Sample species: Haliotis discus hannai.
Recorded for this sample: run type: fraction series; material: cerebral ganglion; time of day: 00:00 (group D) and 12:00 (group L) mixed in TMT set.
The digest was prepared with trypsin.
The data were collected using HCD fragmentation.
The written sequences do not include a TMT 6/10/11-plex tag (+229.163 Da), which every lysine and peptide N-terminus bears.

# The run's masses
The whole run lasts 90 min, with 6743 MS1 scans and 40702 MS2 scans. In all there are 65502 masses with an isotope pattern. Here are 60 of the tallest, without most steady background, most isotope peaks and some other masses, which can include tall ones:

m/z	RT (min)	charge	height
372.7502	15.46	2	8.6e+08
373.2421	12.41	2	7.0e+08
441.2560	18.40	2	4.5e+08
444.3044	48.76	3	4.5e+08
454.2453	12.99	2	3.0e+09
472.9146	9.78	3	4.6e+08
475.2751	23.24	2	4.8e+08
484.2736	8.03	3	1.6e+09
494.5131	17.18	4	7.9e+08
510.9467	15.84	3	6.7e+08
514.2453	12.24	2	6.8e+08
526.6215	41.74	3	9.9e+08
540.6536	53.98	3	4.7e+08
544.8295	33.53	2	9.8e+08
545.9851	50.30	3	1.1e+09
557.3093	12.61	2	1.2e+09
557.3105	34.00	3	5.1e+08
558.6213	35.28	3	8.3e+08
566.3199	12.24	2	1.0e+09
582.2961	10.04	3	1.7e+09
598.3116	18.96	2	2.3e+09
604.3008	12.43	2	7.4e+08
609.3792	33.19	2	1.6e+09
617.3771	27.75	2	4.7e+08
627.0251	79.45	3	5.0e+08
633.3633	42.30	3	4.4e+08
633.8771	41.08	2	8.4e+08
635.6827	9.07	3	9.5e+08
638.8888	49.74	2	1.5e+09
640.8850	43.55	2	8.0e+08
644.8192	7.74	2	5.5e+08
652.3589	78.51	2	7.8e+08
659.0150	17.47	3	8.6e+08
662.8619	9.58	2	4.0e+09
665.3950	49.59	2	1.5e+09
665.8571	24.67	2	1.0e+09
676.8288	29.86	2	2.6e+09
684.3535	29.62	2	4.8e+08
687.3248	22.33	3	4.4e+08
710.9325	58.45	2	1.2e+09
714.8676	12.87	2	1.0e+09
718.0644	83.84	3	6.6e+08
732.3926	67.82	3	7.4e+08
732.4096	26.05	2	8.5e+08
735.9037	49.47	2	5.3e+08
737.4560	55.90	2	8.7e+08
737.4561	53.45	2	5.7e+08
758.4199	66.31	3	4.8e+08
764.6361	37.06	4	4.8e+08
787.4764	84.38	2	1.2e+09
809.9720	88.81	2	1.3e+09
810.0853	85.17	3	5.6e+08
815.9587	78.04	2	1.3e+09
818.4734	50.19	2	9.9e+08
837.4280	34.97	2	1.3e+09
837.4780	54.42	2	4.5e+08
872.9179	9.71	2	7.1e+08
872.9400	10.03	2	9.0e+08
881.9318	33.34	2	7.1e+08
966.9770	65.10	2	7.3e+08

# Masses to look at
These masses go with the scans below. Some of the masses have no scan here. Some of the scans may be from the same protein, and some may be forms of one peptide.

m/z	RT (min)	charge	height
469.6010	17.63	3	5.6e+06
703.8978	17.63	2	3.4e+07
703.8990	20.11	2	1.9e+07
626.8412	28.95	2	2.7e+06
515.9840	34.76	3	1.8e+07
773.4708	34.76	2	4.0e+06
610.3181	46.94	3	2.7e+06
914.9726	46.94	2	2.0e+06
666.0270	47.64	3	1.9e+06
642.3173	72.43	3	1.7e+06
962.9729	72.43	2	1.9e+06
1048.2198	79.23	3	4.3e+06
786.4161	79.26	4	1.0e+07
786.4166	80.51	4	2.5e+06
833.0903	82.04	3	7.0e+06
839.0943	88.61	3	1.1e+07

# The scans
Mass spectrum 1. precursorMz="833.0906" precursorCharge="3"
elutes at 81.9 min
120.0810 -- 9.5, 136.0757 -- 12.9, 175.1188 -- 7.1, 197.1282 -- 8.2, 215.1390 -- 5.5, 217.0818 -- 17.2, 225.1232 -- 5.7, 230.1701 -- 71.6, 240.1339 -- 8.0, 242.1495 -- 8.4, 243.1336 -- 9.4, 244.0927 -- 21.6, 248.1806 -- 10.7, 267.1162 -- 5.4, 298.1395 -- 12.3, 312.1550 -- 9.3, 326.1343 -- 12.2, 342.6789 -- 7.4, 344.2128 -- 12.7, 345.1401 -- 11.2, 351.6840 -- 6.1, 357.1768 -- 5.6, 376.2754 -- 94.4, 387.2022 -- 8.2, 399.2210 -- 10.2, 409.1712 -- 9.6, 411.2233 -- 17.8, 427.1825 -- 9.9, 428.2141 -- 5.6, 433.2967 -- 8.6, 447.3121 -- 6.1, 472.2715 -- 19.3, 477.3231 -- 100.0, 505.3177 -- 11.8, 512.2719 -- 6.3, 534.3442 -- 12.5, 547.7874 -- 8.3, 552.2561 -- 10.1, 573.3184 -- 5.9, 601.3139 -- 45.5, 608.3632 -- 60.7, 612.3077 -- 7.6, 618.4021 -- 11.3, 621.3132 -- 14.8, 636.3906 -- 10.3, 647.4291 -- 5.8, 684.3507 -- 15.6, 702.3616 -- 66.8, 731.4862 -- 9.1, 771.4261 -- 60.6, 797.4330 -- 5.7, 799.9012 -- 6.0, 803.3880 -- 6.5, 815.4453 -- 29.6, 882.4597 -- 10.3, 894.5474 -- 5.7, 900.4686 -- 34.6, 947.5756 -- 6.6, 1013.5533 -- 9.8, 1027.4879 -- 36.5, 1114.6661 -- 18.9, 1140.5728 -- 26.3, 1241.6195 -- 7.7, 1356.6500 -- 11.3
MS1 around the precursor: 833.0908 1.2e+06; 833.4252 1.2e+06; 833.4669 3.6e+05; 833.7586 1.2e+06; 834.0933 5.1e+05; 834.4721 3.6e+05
Call: NQETIN(-17.03)DLTDQLEYMTK
Confidence in the match: fair
Annotation:
136.0757  Imm-Y
197.1282  int(TI-H2O)
215.1390  int(TI)
217.0818  int(TD)
225.1232  int(LE-H2O)
230.1701  cleaved tag
242.1495  int(QL)
243.1336  int(LE)
244.0927  int(DQ)
312.1550  int(TIN(-17.03))
326.1343  int(IN(-17.03)D)
344.2128  b1
345.1401  int(TDQ)
357.1768  int(DQL)
376.2754  y1
427.1825  int(TIN(-17.03)D)
472.2715  b2
477.3231  y2
573.3184  a3
601.3139  b3
608.3632  y3
684.3507  b4-H2O
702.3616  b4
771.4261  y4
797.4330  b5-H2O
815.4453  b5
882.4597  y5-H2O
900.4686  y5
1013.5533  y6
1027.4879  b7
1140.5728  b8
1241.6195  b9
1356.6500  b10

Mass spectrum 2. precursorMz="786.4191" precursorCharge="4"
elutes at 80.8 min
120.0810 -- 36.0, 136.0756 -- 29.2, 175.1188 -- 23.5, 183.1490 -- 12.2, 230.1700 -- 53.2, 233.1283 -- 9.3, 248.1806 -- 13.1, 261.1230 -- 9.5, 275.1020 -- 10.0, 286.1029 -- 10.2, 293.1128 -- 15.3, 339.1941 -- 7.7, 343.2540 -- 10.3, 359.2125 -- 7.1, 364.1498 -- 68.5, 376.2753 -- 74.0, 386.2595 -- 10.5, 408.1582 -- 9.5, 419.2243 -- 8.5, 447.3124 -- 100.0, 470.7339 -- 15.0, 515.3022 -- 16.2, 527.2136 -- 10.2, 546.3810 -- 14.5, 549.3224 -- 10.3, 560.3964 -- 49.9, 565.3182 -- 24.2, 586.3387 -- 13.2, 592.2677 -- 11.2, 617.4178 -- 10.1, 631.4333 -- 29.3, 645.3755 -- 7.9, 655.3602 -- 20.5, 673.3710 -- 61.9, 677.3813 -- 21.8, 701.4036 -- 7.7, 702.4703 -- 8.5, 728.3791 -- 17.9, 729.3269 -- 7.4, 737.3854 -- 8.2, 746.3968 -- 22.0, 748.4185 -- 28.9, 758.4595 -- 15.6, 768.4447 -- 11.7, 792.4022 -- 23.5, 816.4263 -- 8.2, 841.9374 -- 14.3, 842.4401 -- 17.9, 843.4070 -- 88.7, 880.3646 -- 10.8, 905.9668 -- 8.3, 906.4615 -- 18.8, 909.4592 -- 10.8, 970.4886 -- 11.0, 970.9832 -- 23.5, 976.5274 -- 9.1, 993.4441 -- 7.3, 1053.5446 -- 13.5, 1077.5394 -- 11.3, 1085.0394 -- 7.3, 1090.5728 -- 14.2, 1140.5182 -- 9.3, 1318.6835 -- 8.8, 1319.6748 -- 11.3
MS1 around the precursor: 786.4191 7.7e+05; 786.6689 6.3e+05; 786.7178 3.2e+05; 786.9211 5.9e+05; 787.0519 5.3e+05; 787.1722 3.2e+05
Call: LTQENFDLQHQVQELDSANAALAK via the M+1 peak
Confidence in the match: fair
Other possibilities: LTQENFDLQHQVQELDSAN(+0.98)AALAK (speculative)
Annotation for the leading candidate:
120.0810  Imm-F
230.1700  cleaved tag
343.2540  b1
376.2753  y1
447.3124  y2
560.3964  y3
631.4333  y4
701.4036  b4
702.4703  y5
728.3791  b10 2+
792.4022  b11 2+
841.9374  b12 2+
842.4401  b12 2+ 13C
905.9668  b13 2+
906.4615  b13 2+ 13C
970.4886  b14 2+
970.9832  b14 2+ 13C
976.5274  y16 2+
1077.5394  b7
1090.5728  y18 2+
1318.6835  b9

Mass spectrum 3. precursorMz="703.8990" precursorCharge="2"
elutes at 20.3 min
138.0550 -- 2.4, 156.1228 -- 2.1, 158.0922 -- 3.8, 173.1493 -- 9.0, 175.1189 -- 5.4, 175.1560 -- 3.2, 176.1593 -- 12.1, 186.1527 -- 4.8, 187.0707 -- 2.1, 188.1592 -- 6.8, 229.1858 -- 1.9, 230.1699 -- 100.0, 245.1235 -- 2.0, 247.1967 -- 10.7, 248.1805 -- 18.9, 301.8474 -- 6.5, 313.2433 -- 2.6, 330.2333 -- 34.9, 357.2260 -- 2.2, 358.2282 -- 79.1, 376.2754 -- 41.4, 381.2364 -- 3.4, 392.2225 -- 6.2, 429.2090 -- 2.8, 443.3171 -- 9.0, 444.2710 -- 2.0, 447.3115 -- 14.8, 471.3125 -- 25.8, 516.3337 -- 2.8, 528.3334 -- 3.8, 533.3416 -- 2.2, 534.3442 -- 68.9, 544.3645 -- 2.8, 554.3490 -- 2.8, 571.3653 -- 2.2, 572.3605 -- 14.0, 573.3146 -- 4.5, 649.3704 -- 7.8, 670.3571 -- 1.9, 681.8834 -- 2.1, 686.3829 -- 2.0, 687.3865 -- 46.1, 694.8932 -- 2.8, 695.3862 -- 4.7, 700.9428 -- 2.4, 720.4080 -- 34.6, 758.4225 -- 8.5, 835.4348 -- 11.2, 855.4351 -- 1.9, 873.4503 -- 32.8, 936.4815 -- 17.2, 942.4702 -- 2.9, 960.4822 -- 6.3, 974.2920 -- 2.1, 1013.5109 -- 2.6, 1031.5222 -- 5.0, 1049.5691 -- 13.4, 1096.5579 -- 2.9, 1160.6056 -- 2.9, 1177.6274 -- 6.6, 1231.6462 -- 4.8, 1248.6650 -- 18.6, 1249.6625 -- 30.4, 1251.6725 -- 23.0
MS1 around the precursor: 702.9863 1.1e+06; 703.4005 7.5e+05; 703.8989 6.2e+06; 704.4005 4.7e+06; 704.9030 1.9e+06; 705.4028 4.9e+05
Call: QLTDAN(+0.98)SAK
Confidence in the match: firm
Annotation:
187.0707  int(DA)
230.1699  cleaved tag
330.2333  a1
358.2282  b1
376.2754  y1
443.3171  a2
447.3115  y2
471.3125  b2
516.3337  y3-H2O
534.3442  y3
544.3645  a3
554.3490  b3-H2O
572.3605  b3
649.3704  y4
670.3571  b4-NH3
687.3865  b4
694.8932  prec-H2O 2+
695.3862  prec-NH3 2+
720.4080  y5
758.4225  b5
835.4348  y6
855.4351  b6-H2O
873.4503  b6
936.4815  y7
942.4702  b7-H2O
960.4822  b7
1013.5109  b8-H2O
1031.5222  b8
1049.5691  y8

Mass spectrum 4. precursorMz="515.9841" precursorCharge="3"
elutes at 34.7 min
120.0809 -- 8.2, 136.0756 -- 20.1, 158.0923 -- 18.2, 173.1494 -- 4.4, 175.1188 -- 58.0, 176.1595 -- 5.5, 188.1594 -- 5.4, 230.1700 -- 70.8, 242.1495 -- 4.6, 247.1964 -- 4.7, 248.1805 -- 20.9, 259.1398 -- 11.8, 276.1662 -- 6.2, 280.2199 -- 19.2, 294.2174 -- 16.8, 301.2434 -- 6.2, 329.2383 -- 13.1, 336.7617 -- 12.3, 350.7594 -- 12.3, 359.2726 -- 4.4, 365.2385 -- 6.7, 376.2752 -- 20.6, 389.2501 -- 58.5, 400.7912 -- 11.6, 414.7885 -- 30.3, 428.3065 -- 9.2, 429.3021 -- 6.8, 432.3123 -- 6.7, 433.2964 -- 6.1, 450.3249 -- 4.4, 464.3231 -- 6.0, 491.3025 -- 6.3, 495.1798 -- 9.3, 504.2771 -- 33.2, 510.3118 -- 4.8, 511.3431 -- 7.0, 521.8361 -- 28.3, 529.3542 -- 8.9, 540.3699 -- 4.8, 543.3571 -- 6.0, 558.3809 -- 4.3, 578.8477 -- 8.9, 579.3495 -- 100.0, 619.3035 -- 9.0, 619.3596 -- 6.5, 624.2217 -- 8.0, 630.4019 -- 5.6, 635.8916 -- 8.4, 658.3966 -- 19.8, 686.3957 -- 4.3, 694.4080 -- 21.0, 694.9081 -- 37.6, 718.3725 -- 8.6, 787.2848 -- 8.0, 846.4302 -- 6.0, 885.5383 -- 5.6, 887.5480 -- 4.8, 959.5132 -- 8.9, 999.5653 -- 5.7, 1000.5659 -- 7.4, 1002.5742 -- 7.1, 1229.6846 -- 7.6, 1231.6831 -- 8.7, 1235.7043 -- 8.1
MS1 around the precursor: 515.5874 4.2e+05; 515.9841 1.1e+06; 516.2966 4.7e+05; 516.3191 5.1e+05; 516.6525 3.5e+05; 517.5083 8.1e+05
Call: KLQVDDLTR
Confidence in the match: firm
Annotation:
158.0923  y1-NH3
175.1188  y1
230.1700  cleaved tag
242.1495  int(LQ)
259.1398  y2-NH3
276.1662  y2
294.2174  b1 2+
350.7594  b2 2+
389.2501  y3
414.7885  b3 2+
464.3231  b4 2+
504.2771  y4
510.3118  prec-NH3 3+
521.8361  b5 2+
579.3495  b6 2+
619.3035  y5
635.8916  b7 2+
718.3725  y6
846.4302  y7
959.5132  y8

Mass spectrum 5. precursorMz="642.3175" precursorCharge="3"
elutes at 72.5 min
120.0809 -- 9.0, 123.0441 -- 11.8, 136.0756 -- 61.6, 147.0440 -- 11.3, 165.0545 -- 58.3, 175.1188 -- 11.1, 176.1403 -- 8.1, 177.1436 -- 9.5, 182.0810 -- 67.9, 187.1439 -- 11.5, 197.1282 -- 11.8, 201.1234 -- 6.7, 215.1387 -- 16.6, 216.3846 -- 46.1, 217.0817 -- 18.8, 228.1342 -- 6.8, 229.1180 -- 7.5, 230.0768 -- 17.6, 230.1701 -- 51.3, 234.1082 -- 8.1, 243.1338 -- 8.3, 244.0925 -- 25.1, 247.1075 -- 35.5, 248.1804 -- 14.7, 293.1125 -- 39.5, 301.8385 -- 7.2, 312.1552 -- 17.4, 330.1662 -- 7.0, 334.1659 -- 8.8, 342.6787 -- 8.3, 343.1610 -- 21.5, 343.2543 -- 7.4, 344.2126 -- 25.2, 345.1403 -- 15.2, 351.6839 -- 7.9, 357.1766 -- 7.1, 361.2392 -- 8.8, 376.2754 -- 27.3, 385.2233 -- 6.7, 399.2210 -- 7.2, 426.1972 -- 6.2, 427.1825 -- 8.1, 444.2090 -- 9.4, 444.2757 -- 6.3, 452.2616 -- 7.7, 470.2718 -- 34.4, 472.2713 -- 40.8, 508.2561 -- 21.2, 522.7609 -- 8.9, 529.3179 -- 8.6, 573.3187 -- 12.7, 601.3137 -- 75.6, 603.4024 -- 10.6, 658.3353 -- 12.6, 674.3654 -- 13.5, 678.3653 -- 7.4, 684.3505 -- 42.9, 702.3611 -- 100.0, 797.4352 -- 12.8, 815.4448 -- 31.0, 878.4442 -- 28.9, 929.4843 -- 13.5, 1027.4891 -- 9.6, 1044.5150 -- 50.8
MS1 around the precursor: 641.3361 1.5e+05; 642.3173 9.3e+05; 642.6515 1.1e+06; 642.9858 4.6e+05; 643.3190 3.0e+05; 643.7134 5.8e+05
Call: NQETINDLTDQLEY
Confidence in the match: firm
Annotation:
136.0756  Imm-Y
182.0810  y1
187.1439  int(TI-CO)
197.1282  int(TI-H2O)
201.1234  int(DL-CO)
215.1387  int(TI)
217.0817  int(TD)
228.1342  int(IN)
229.1180  int(DL)
230.0768  int(ND)
230.1701  cleaved tag
243.1338  int(LE)
244.0925  int(DQ)
293.1125  y2-H2O
312.1552  int(DLT-H2O)
330.1662  int(DLT)
343.1610  int(IND)
344.2126  b1
345.1403  int(TDQ)
357.1766  int(DQL)
444.2090  int(TIND)
444.2757  a2
472.2713  b2
573.3187  a3
601.3137  b3
674.3654  a4
684.3505  b4-H2O
702.3611  b4
797.4352  b5-H2O
815.4448  b5
929.4843  b6
1027.4891  b7-NH3
1044.5150  b7

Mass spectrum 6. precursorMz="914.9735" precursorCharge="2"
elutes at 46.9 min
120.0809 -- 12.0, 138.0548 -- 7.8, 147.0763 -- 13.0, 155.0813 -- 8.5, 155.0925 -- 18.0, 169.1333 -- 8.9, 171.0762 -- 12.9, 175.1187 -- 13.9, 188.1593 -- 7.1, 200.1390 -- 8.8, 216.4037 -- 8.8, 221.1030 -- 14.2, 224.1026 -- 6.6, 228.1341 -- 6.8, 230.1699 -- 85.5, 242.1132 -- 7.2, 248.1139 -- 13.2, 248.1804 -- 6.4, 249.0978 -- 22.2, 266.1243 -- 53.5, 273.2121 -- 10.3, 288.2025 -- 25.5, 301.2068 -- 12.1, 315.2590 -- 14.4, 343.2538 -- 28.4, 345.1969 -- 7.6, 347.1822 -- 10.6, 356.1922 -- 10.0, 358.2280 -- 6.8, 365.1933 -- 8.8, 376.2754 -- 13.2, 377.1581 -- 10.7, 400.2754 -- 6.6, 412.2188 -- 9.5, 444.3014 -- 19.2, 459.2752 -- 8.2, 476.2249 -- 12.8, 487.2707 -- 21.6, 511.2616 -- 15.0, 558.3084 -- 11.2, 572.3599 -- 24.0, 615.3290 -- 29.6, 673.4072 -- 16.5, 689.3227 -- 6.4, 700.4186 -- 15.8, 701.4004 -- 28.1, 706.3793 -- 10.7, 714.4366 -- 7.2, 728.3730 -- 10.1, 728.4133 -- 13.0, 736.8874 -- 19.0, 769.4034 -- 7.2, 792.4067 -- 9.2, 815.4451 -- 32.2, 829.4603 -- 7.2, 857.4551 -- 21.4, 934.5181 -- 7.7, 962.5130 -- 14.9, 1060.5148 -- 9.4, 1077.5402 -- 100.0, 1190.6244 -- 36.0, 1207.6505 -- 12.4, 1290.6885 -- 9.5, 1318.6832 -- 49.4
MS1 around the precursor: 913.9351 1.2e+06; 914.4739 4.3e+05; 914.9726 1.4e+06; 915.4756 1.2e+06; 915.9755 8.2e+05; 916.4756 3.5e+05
Call: LTQENFDLQHQVQ
Confidence in the match: firm
Annotation:
120.0809  Imm-F
147.0763  y1
228.1341  y2-H2O
230.1699  cleaved tag
315.2590  a1
343.2538  b1
356.1922  y3-H2O
365.1933  int(HQV)
444.3014  b2
511.2616  y4
572.3599  b3
673.4072  a4
701.4004  b4
728.3730  b10 2+
792.4067  b11 2+
815.4451  b5
934.5181  a6
962.5130  b6
1060.5148  b7-NH3
1077.5402  b7
1190.6244  b8
1290.6885  a9
1318.6832  b9

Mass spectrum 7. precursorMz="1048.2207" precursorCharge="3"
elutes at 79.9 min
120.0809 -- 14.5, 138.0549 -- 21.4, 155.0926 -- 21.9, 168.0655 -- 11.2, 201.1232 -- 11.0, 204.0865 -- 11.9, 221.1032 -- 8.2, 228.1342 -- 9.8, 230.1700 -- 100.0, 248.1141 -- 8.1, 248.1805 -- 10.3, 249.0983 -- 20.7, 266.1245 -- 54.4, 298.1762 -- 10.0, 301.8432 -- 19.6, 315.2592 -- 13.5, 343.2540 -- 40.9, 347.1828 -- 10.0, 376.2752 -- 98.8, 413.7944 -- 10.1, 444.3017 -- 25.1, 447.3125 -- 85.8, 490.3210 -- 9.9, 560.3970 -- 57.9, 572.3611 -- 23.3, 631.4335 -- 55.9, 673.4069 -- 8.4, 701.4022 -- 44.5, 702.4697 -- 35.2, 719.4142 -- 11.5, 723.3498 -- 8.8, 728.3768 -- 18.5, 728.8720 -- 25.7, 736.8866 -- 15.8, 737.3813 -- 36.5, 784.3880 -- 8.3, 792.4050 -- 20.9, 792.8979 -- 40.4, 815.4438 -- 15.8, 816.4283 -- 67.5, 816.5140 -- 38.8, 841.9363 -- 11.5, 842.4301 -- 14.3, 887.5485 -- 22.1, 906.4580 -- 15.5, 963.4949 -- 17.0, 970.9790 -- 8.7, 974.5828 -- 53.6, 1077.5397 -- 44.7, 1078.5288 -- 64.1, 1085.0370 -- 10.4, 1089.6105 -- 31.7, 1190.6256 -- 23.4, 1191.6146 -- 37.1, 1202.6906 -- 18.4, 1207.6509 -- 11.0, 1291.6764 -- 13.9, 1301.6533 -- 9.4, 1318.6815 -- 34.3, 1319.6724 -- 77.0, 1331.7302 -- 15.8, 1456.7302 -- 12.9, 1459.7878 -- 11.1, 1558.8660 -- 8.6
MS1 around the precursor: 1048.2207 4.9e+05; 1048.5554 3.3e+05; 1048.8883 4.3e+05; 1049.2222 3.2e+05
Against scan 6, this peptide measures about 1313.71 Da heavier. The peaks in common include scan 6's b1, b2, b3 and b4.
Call: LTQEN(+0.98)FDLQHQVQELDSANAALAK
Confidence in the match: firm
Annotation:
120.0809  Imm-F
228.1342  int(QV)
230.1700  cleaved tag
266.1245  int(QH)
315.2592  a1
343.2540  b1
376.2752  y1
444.3017  b2
447.3125  y2
560.3970  y3
572.3611  b3
631.4335  y4
673.4069  a4
701.4022  b4
702.4697  y5
728.8720  b10 2+
784.3880  b11-NH3 2+
792.8979  b11 2+
816.4283  b5
816.5140  y6
842.4301  b12 2+
887.5485  y7
906.4580  b13 2+
963.4949  b6
970.9790  b14 2+
974.5828  y8
1078.5288  b7
1085.0370  b16 2+
1089.6105  y9
1191.6146  b8
1202.6906  y10
1291.6764  a9
1301.6533  b9-H2O
1319.6724  b9
1331.7302  y11
1456.7302  b10
1459.7878  y12
1558.8660  y13

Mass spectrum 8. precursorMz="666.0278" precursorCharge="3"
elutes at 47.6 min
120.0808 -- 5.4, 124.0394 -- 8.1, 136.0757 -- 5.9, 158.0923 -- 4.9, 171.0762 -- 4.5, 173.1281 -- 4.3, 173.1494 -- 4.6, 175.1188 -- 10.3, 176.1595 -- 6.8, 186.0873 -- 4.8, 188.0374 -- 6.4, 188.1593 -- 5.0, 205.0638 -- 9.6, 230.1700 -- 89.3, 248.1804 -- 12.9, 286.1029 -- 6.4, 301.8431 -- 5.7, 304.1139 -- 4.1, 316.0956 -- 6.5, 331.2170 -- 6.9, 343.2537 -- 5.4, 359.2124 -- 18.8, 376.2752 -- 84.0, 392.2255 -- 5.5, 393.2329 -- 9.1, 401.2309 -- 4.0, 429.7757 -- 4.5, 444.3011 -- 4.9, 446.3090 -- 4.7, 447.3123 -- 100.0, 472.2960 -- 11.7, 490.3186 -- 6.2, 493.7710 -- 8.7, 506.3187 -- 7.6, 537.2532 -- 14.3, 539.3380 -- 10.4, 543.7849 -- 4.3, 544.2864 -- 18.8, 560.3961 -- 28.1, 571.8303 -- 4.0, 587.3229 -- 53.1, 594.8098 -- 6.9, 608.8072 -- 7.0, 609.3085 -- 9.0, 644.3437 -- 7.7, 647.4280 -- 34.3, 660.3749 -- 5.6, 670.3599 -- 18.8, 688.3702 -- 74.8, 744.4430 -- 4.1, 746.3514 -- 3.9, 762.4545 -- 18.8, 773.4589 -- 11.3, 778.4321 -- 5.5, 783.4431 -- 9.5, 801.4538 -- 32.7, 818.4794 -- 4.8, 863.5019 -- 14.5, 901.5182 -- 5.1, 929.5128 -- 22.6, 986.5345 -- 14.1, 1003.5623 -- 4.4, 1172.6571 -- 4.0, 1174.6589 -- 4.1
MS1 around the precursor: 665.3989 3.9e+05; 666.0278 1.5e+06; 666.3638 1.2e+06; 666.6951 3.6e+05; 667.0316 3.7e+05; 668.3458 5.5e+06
Call: EIDTLQGM(+15.99)TDSLAK
Confidence in the match: firm
Annotation:
158.0923  int(QG-CO)
186.0873  int(QG)
205.0638  int(GM(+15.99))
230.1700  cleaved tag
286.1029  int(TDS-H2O)
304.1139  int(TDS)
331.2170  a1
359.2124  b1
376.2752  y1
444.3011  a2
447.3123  y2
472.2960  b2
560.3961  y3
587.3229  b3
647.4280  y4
660.3749  a4
670.3599  b4-H2O
688.3702  b4
744.4430  y5-H2O
762.4545  y5
773.4589  a5
783.4431  b5-H2O
801.4538  b5
863.5019  y6
901.5182  a6
929.5128  b6
986.5345  b7
1003.5623  y8-CH4SO

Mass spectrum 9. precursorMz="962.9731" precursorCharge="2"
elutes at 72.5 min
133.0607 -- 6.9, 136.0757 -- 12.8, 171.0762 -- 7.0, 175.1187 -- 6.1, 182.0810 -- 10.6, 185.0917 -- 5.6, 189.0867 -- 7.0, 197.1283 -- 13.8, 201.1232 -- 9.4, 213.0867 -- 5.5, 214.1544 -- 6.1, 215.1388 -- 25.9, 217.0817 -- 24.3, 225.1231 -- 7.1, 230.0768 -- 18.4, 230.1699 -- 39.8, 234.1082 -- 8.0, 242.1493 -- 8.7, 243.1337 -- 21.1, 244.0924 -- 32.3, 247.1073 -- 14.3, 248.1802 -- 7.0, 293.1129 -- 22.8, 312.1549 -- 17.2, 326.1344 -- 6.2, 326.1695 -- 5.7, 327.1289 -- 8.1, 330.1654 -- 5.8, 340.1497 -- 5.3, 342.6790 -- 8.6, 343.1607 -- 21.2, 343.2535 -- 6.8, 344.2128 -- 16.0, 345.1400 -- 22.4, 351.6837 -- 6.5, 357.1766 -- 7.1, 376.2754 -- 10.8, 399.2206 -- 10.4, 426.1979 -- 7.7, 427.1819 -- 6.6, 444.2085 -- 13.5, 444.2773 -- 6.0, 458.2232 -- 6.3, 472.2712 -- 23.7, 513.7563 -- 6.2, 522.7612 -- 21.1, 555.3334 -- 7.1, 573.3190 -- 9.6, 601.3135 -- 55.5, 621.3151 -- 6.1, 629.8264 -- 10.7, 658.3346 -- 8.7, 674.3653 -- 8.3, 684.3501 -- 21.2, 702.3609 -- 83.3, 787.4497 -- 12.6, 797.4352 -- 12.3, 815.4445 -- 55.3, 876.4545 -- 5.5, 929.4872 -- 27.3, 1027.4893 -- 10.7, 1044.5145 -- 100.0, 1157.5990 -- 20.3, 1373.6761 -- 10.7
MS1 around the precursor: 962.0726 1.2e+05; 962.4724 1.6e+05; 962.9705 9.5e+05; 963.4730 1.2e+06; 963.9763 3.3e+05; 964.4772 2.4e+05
Same neutral mass as scan 5, at another charge and at about the same time. The peaks in common include that scan's b1, b2, b3, b4, b5, b6, b7 and y1.
Call: NQETINDLTDQLEY
Confidence in the match: firm
Annotation:
136.0757  Imm-Y
182.0810  y1
189.0867  int(TD-CO)
197.1283  int(TI-H2O)
214.1544  int(QL-CO)
215.1388  int(TI)
217.0817  int(TD)
225.1231  int(LE-H2O)
230.0768  int(ND)
230.1699  cleaved tag
242.1493  int(QL)
243.1337  int(LE)
244.0924  int(DQ)
293.1129  y2-H2O
312.1549  int(DLT-H2O)
327.1289  int(TDQ-H2O)
330.1654  int(DLT)
343.1607  int(IND)
344.2128  b1
345.1400  int(TDQ)
357.1766  int(DQL)
444.2085  int(TIND)
444.2773  a2
458.2232  int(ETIN)
472.2712  b2
573.3190  a3
601.3135  b3
674.3653  a4
684.3501  b4-H2O
702.3609  b4
787.4497  a5
797.4352  b5-H2O
815.4445  b5
929.4872  b6
1027.4893  b7-NH3
1044.5145  b7
1157.5990  b8
1373.6761  b10

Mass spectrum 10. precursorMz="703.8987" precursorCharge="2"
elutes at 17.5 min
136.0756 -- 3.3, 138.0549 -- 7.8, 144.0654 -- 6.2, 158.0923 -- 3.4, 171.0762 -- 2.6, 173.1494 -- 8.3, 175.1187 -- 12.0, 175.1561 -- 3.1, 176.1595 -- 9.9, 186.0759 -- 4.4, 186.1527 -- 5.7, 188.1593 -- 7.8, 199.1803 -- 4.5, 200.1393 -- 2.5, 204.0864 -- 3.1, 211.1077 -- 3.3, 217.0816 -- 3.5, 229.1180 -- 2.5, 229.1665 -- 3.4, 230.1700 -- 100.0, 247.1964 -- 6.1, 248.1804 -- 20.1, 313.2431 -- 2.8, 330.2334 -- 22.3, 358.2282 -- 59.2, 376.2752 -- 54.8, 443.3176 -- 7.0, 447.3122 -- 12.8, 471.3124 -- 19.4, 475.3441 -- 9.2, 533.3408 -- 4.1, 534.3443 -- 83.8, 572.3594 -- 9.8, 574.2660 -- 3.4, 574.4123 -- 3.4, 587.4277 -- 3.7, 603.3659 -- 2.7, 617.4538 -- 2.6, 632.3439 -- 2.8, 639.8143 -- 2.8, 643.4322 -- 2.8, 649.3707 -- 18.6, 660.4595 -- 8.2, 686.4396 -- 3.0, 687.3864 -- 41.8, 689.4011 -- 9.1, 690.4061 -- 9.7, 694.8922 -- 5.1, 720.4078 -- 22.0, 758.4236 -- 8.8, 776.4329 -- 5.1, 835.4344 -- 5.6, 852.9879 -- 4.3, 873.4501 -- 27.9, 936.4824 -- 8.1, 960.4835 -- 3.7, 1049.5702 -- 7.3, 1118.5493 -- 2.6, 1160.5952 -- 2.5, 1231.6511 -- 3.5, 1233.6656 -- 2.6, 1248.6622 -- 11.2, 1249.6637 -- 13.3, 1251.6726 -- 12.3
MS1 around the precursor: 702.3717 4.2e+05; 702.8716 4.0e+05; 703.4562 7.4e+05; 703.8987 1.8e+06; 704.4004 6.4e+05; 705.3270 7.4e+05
Same precursor as scan 3, but 3 min earlier. Recurring here: that scan's y1, y2, y3, y4, y5, y6, y7 and y8.
Call: QLTDAN(+0.98)SAK
Confidence in the match: firm
Annotation:
217.0816  int(TD)
230.1700  cleaved tag
330.2334  a1
358.2282  b1
376.2752  y1
443.3176  a2
447.3122  y2
471.3124  b2
534.3443  y3
572.3594  b3
632.3439  y4-NH3
649.3707  y4
687.3864  b4
694.8922  prec-H2O 2+
720.4078  y5
758.4236  b5
835.4344  y6
873.4501  b6
936.4824  y7
960.4835  b7
1049.5702  y8

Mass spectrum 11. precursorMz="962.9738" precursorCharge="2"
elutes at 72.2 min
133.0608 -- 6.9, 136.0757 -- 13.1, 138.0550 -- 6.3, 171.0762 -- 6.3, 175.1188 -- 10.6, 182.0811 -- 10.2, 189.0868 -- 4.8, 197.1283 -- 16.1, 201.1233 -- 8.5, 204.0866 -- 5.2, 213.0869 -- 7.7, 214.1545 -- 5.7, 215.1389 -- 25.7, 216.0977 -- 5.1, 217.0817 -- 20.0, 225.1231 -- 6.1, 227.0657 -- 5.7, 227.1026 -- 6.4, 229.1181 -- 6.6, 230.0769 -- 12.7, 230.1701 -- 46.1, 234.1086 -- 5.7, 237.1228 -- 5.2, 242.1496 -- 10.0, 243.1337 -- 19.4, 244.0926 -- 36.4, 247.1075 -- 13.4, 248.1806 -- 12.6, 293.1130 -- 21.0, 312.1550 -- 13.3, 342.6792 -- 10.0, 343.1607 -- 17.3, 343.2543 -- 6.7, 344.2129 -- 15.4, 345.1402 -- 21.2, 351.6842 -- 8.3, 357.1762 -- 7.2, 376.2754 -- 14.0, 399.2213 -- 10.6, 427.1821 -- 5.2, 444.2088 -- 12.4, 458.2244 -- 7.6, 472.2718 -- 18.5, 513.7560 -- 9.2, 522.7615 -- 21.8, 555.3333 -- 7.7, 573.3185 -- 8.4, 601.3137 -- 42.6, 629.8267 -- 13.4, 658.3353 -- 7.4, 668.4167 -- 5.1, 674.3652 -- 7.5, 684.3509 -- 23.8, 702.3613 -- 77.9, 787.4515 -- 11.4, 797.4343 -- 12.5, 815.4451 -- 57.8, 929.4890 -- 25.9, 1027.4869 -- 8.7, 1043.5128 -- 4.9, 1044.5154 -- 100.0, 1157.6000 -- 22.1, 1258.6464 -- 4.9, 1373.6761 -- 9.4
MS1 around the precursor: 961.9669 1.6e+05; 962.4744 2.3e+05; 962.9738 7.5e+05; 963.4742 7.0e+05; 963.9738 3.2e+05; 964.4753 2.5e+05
The same precursor as scan 9 and at about the same time. Shared peaks include that scan's b3, b4, b5, b6, b7, b8, b10 and y1.
Call: NQETINDLTDQLEY
Confidence in the match: firm
Annotation:
136.0757  Imm-Y
182.0811  y1
189.0868  int(TD-CO)
197.1283  int(TI-H2O)
201.1233  int(DL-CO)
214.1545  int(QL-CO)
215.1389  int(TI)
216.0977  int(DQ-CO)
217.0817  int(TD)
225.1231  int(LE-H2O)
229.1181  int(DL)
230.0769  int(ND)
230.1701  cleaved tag
242.1496  int(QL)
243.1337  int(LE)
244.0926  int(DQ)
293.1130  y2-H2O
343.1607  int(IND)
344.2129  b1
345.1402  int(TDQ)
357.1762  int(DQL)
444.2088  int(TIND)
458.2244  int(ETIN)
472.2718  b2
573.3185  a3
601.3137  b3
674.3652  a4
684.3509  b4-H2O
702.3613  b4
787.4515  a5
797.4343  b5-H2O
815.4451  b5
929.4890  b6
1027.4869  b7-NH3
1044.5154  b7
1157.6000  b8
1258.6464  b9
1373.6761  b10

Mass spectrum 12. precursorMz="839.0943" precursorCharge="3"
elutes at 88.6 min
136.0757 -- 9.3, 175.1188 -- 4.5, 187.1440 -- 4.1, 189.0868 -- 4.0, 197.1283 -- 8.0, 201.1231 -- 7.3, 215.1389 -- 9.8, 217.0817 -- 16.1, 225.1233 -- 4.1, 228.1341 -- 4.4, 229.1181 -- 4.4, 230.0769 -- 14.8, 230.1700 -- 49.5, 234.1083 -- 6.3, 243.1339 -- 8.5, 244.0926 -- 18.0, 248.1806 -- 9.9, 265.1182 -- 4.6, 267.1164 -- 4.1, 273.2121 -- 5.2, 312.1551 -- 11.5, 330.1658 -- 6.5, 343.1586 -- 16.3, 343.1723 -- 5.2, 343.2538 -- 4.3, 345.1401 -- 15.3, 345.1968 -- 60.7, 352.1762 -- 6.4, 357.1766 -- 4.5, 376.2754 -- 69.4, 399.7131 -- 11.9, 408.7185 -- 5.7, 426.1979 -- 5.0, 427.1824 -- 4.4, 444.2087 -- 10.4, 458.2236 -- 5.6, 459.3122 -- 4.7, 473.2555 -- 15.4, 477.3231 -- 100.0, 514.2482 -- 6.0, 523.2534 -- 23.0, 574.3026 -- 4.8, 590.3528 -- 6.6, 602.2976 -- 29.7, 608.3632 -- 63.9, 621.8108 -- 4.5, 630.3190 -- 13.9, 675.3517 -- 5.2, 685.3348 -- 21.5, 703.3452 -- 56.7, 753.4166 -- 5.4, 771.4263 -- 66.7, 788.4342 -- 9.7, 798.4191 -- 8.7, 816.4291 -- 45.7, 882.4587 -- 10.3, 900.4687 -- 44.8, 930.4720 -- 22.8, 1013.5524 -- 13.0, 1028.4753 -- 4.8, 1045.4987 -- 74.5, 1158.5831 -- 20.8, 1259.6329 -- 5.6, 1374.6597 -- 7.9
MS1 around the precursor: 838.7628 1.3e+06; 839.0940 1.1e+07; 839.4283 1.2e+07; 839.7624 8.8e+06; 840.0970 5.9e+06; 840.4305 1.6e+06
Call: N(+0.98)QETINDLTDQLEYMTK
Confidence in the match: firm
Annotation:
136.0757  Imm-Y
187.1440  int(TI-CO)
189.0868  int(TD-CO)
197.1283  int(TI-H2O)
201.1231  int(DL-CO)
215.1389  int(TI)
217.0817  int(TD)
225.1233  int(LE-H2O)
228.1341  int(IN)
229.1181  int(DL)
230.0769  int(ND)
230.1700  cleaved tag
243.1339  int(LE)
244.0926  int(DQ)
312.1551  int(DLT-H2O)
330.1658  int(DLT)
343.1586  int(IND)
345.1401  int(TDQ)
345.1968  b1
357.1766  int(DQL)
376.2754  y1
444.2087  int(TIND)
458.2236  int(ETIN)
459.3122  y2-H2O
473.2555  b2
477.3231  y2
574.3026  a3
590.3528  y3-H2O
602.2976  b3
608.3632  y3
675.3517  a4
685.3348  b4-H2O
703.3452  b4
753.4166  y4-H2O
771.4263  y4
788.4342  a5
798.4191  b5-H2O
816.4291  b5
882.4587  y5-H2O
900.4687  y5
930.4720  b6
1013.5524  y6
1028.4753  b7-NH3
1045.4987  b7
1158.5831  b8
1259.6329  b9
1374.6597  b10

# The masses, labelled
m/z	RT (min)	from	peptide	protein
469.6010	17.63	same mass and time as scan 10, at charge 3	QLTDAN(+0.98)SAK	Paramyosin (A0A286QYA2)
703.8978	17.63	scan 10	QLTDAN(+0.98)SAK	Paramyosin (A0A286QYA2)
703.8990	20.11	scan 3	QLTDAN(+0.98)SAK	Paramyosin (A0A286QYA2)
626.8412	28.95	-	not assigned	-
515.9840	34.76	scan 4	KLQVDDLTR	Paramyosin (A0A286QYA2)
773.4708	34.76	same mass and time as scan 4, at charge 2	KLQVDDLTR	Paramyosin (A0A286QYA2)
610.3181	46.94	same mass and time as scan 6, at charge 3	LTQENFDLQHQVQ	Paramyosin (A0A286QYA2)
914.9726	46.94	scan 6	LTQENFDLQHQVQ	Paramyosin (A0A286QYA2)
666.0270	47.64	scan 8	EIDTLQGM(+15.99)TDSLAK	Paramyosin (A0A286QYA2)
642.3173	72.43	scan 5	NQETINDLTDQLEY	Paramyosin (A0A286QYA2)
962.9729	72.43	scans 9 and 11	NQETINDLTDQLEY	Paramyosin (A0A286QYA2)
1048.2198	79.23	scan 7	LTQEN(+0.98)FDLQHQVQELDSANAALAK	Paramyosin (A0A286QYA2)
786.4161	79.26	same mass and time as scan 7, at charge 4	LTQEN(+0.98)FDLQHQVQELDSANAALAK	Paramyosin (A0A286QYA2)
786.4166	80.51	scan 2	LTQENFDLQHQVQELDSANAALAK via the M+1 peak (modification uncertain)	Paramyosin (A0A286QYA2)
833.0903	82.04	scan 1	NQETIN(-17.03)DLTDQLEYMTK (uncertain)	Paramyosin (A0A286QYA2), if the peptide is right
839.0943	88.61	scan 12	N(+0.98)QETINDLTDQLEYMTK	Paramyosin (A0A286QYA2)

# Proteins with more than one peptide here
- Scans 2, 3, 4, 5, 6, 7, 8, 9, 10, 11 and 12: 7 peptides of Paramyosin (A0A286QYA2, Haliotis discus). These scans cover residues 118-134, 149-162, 182-199 and 202-225 of its 860 residues. Scan 1 may belong here too.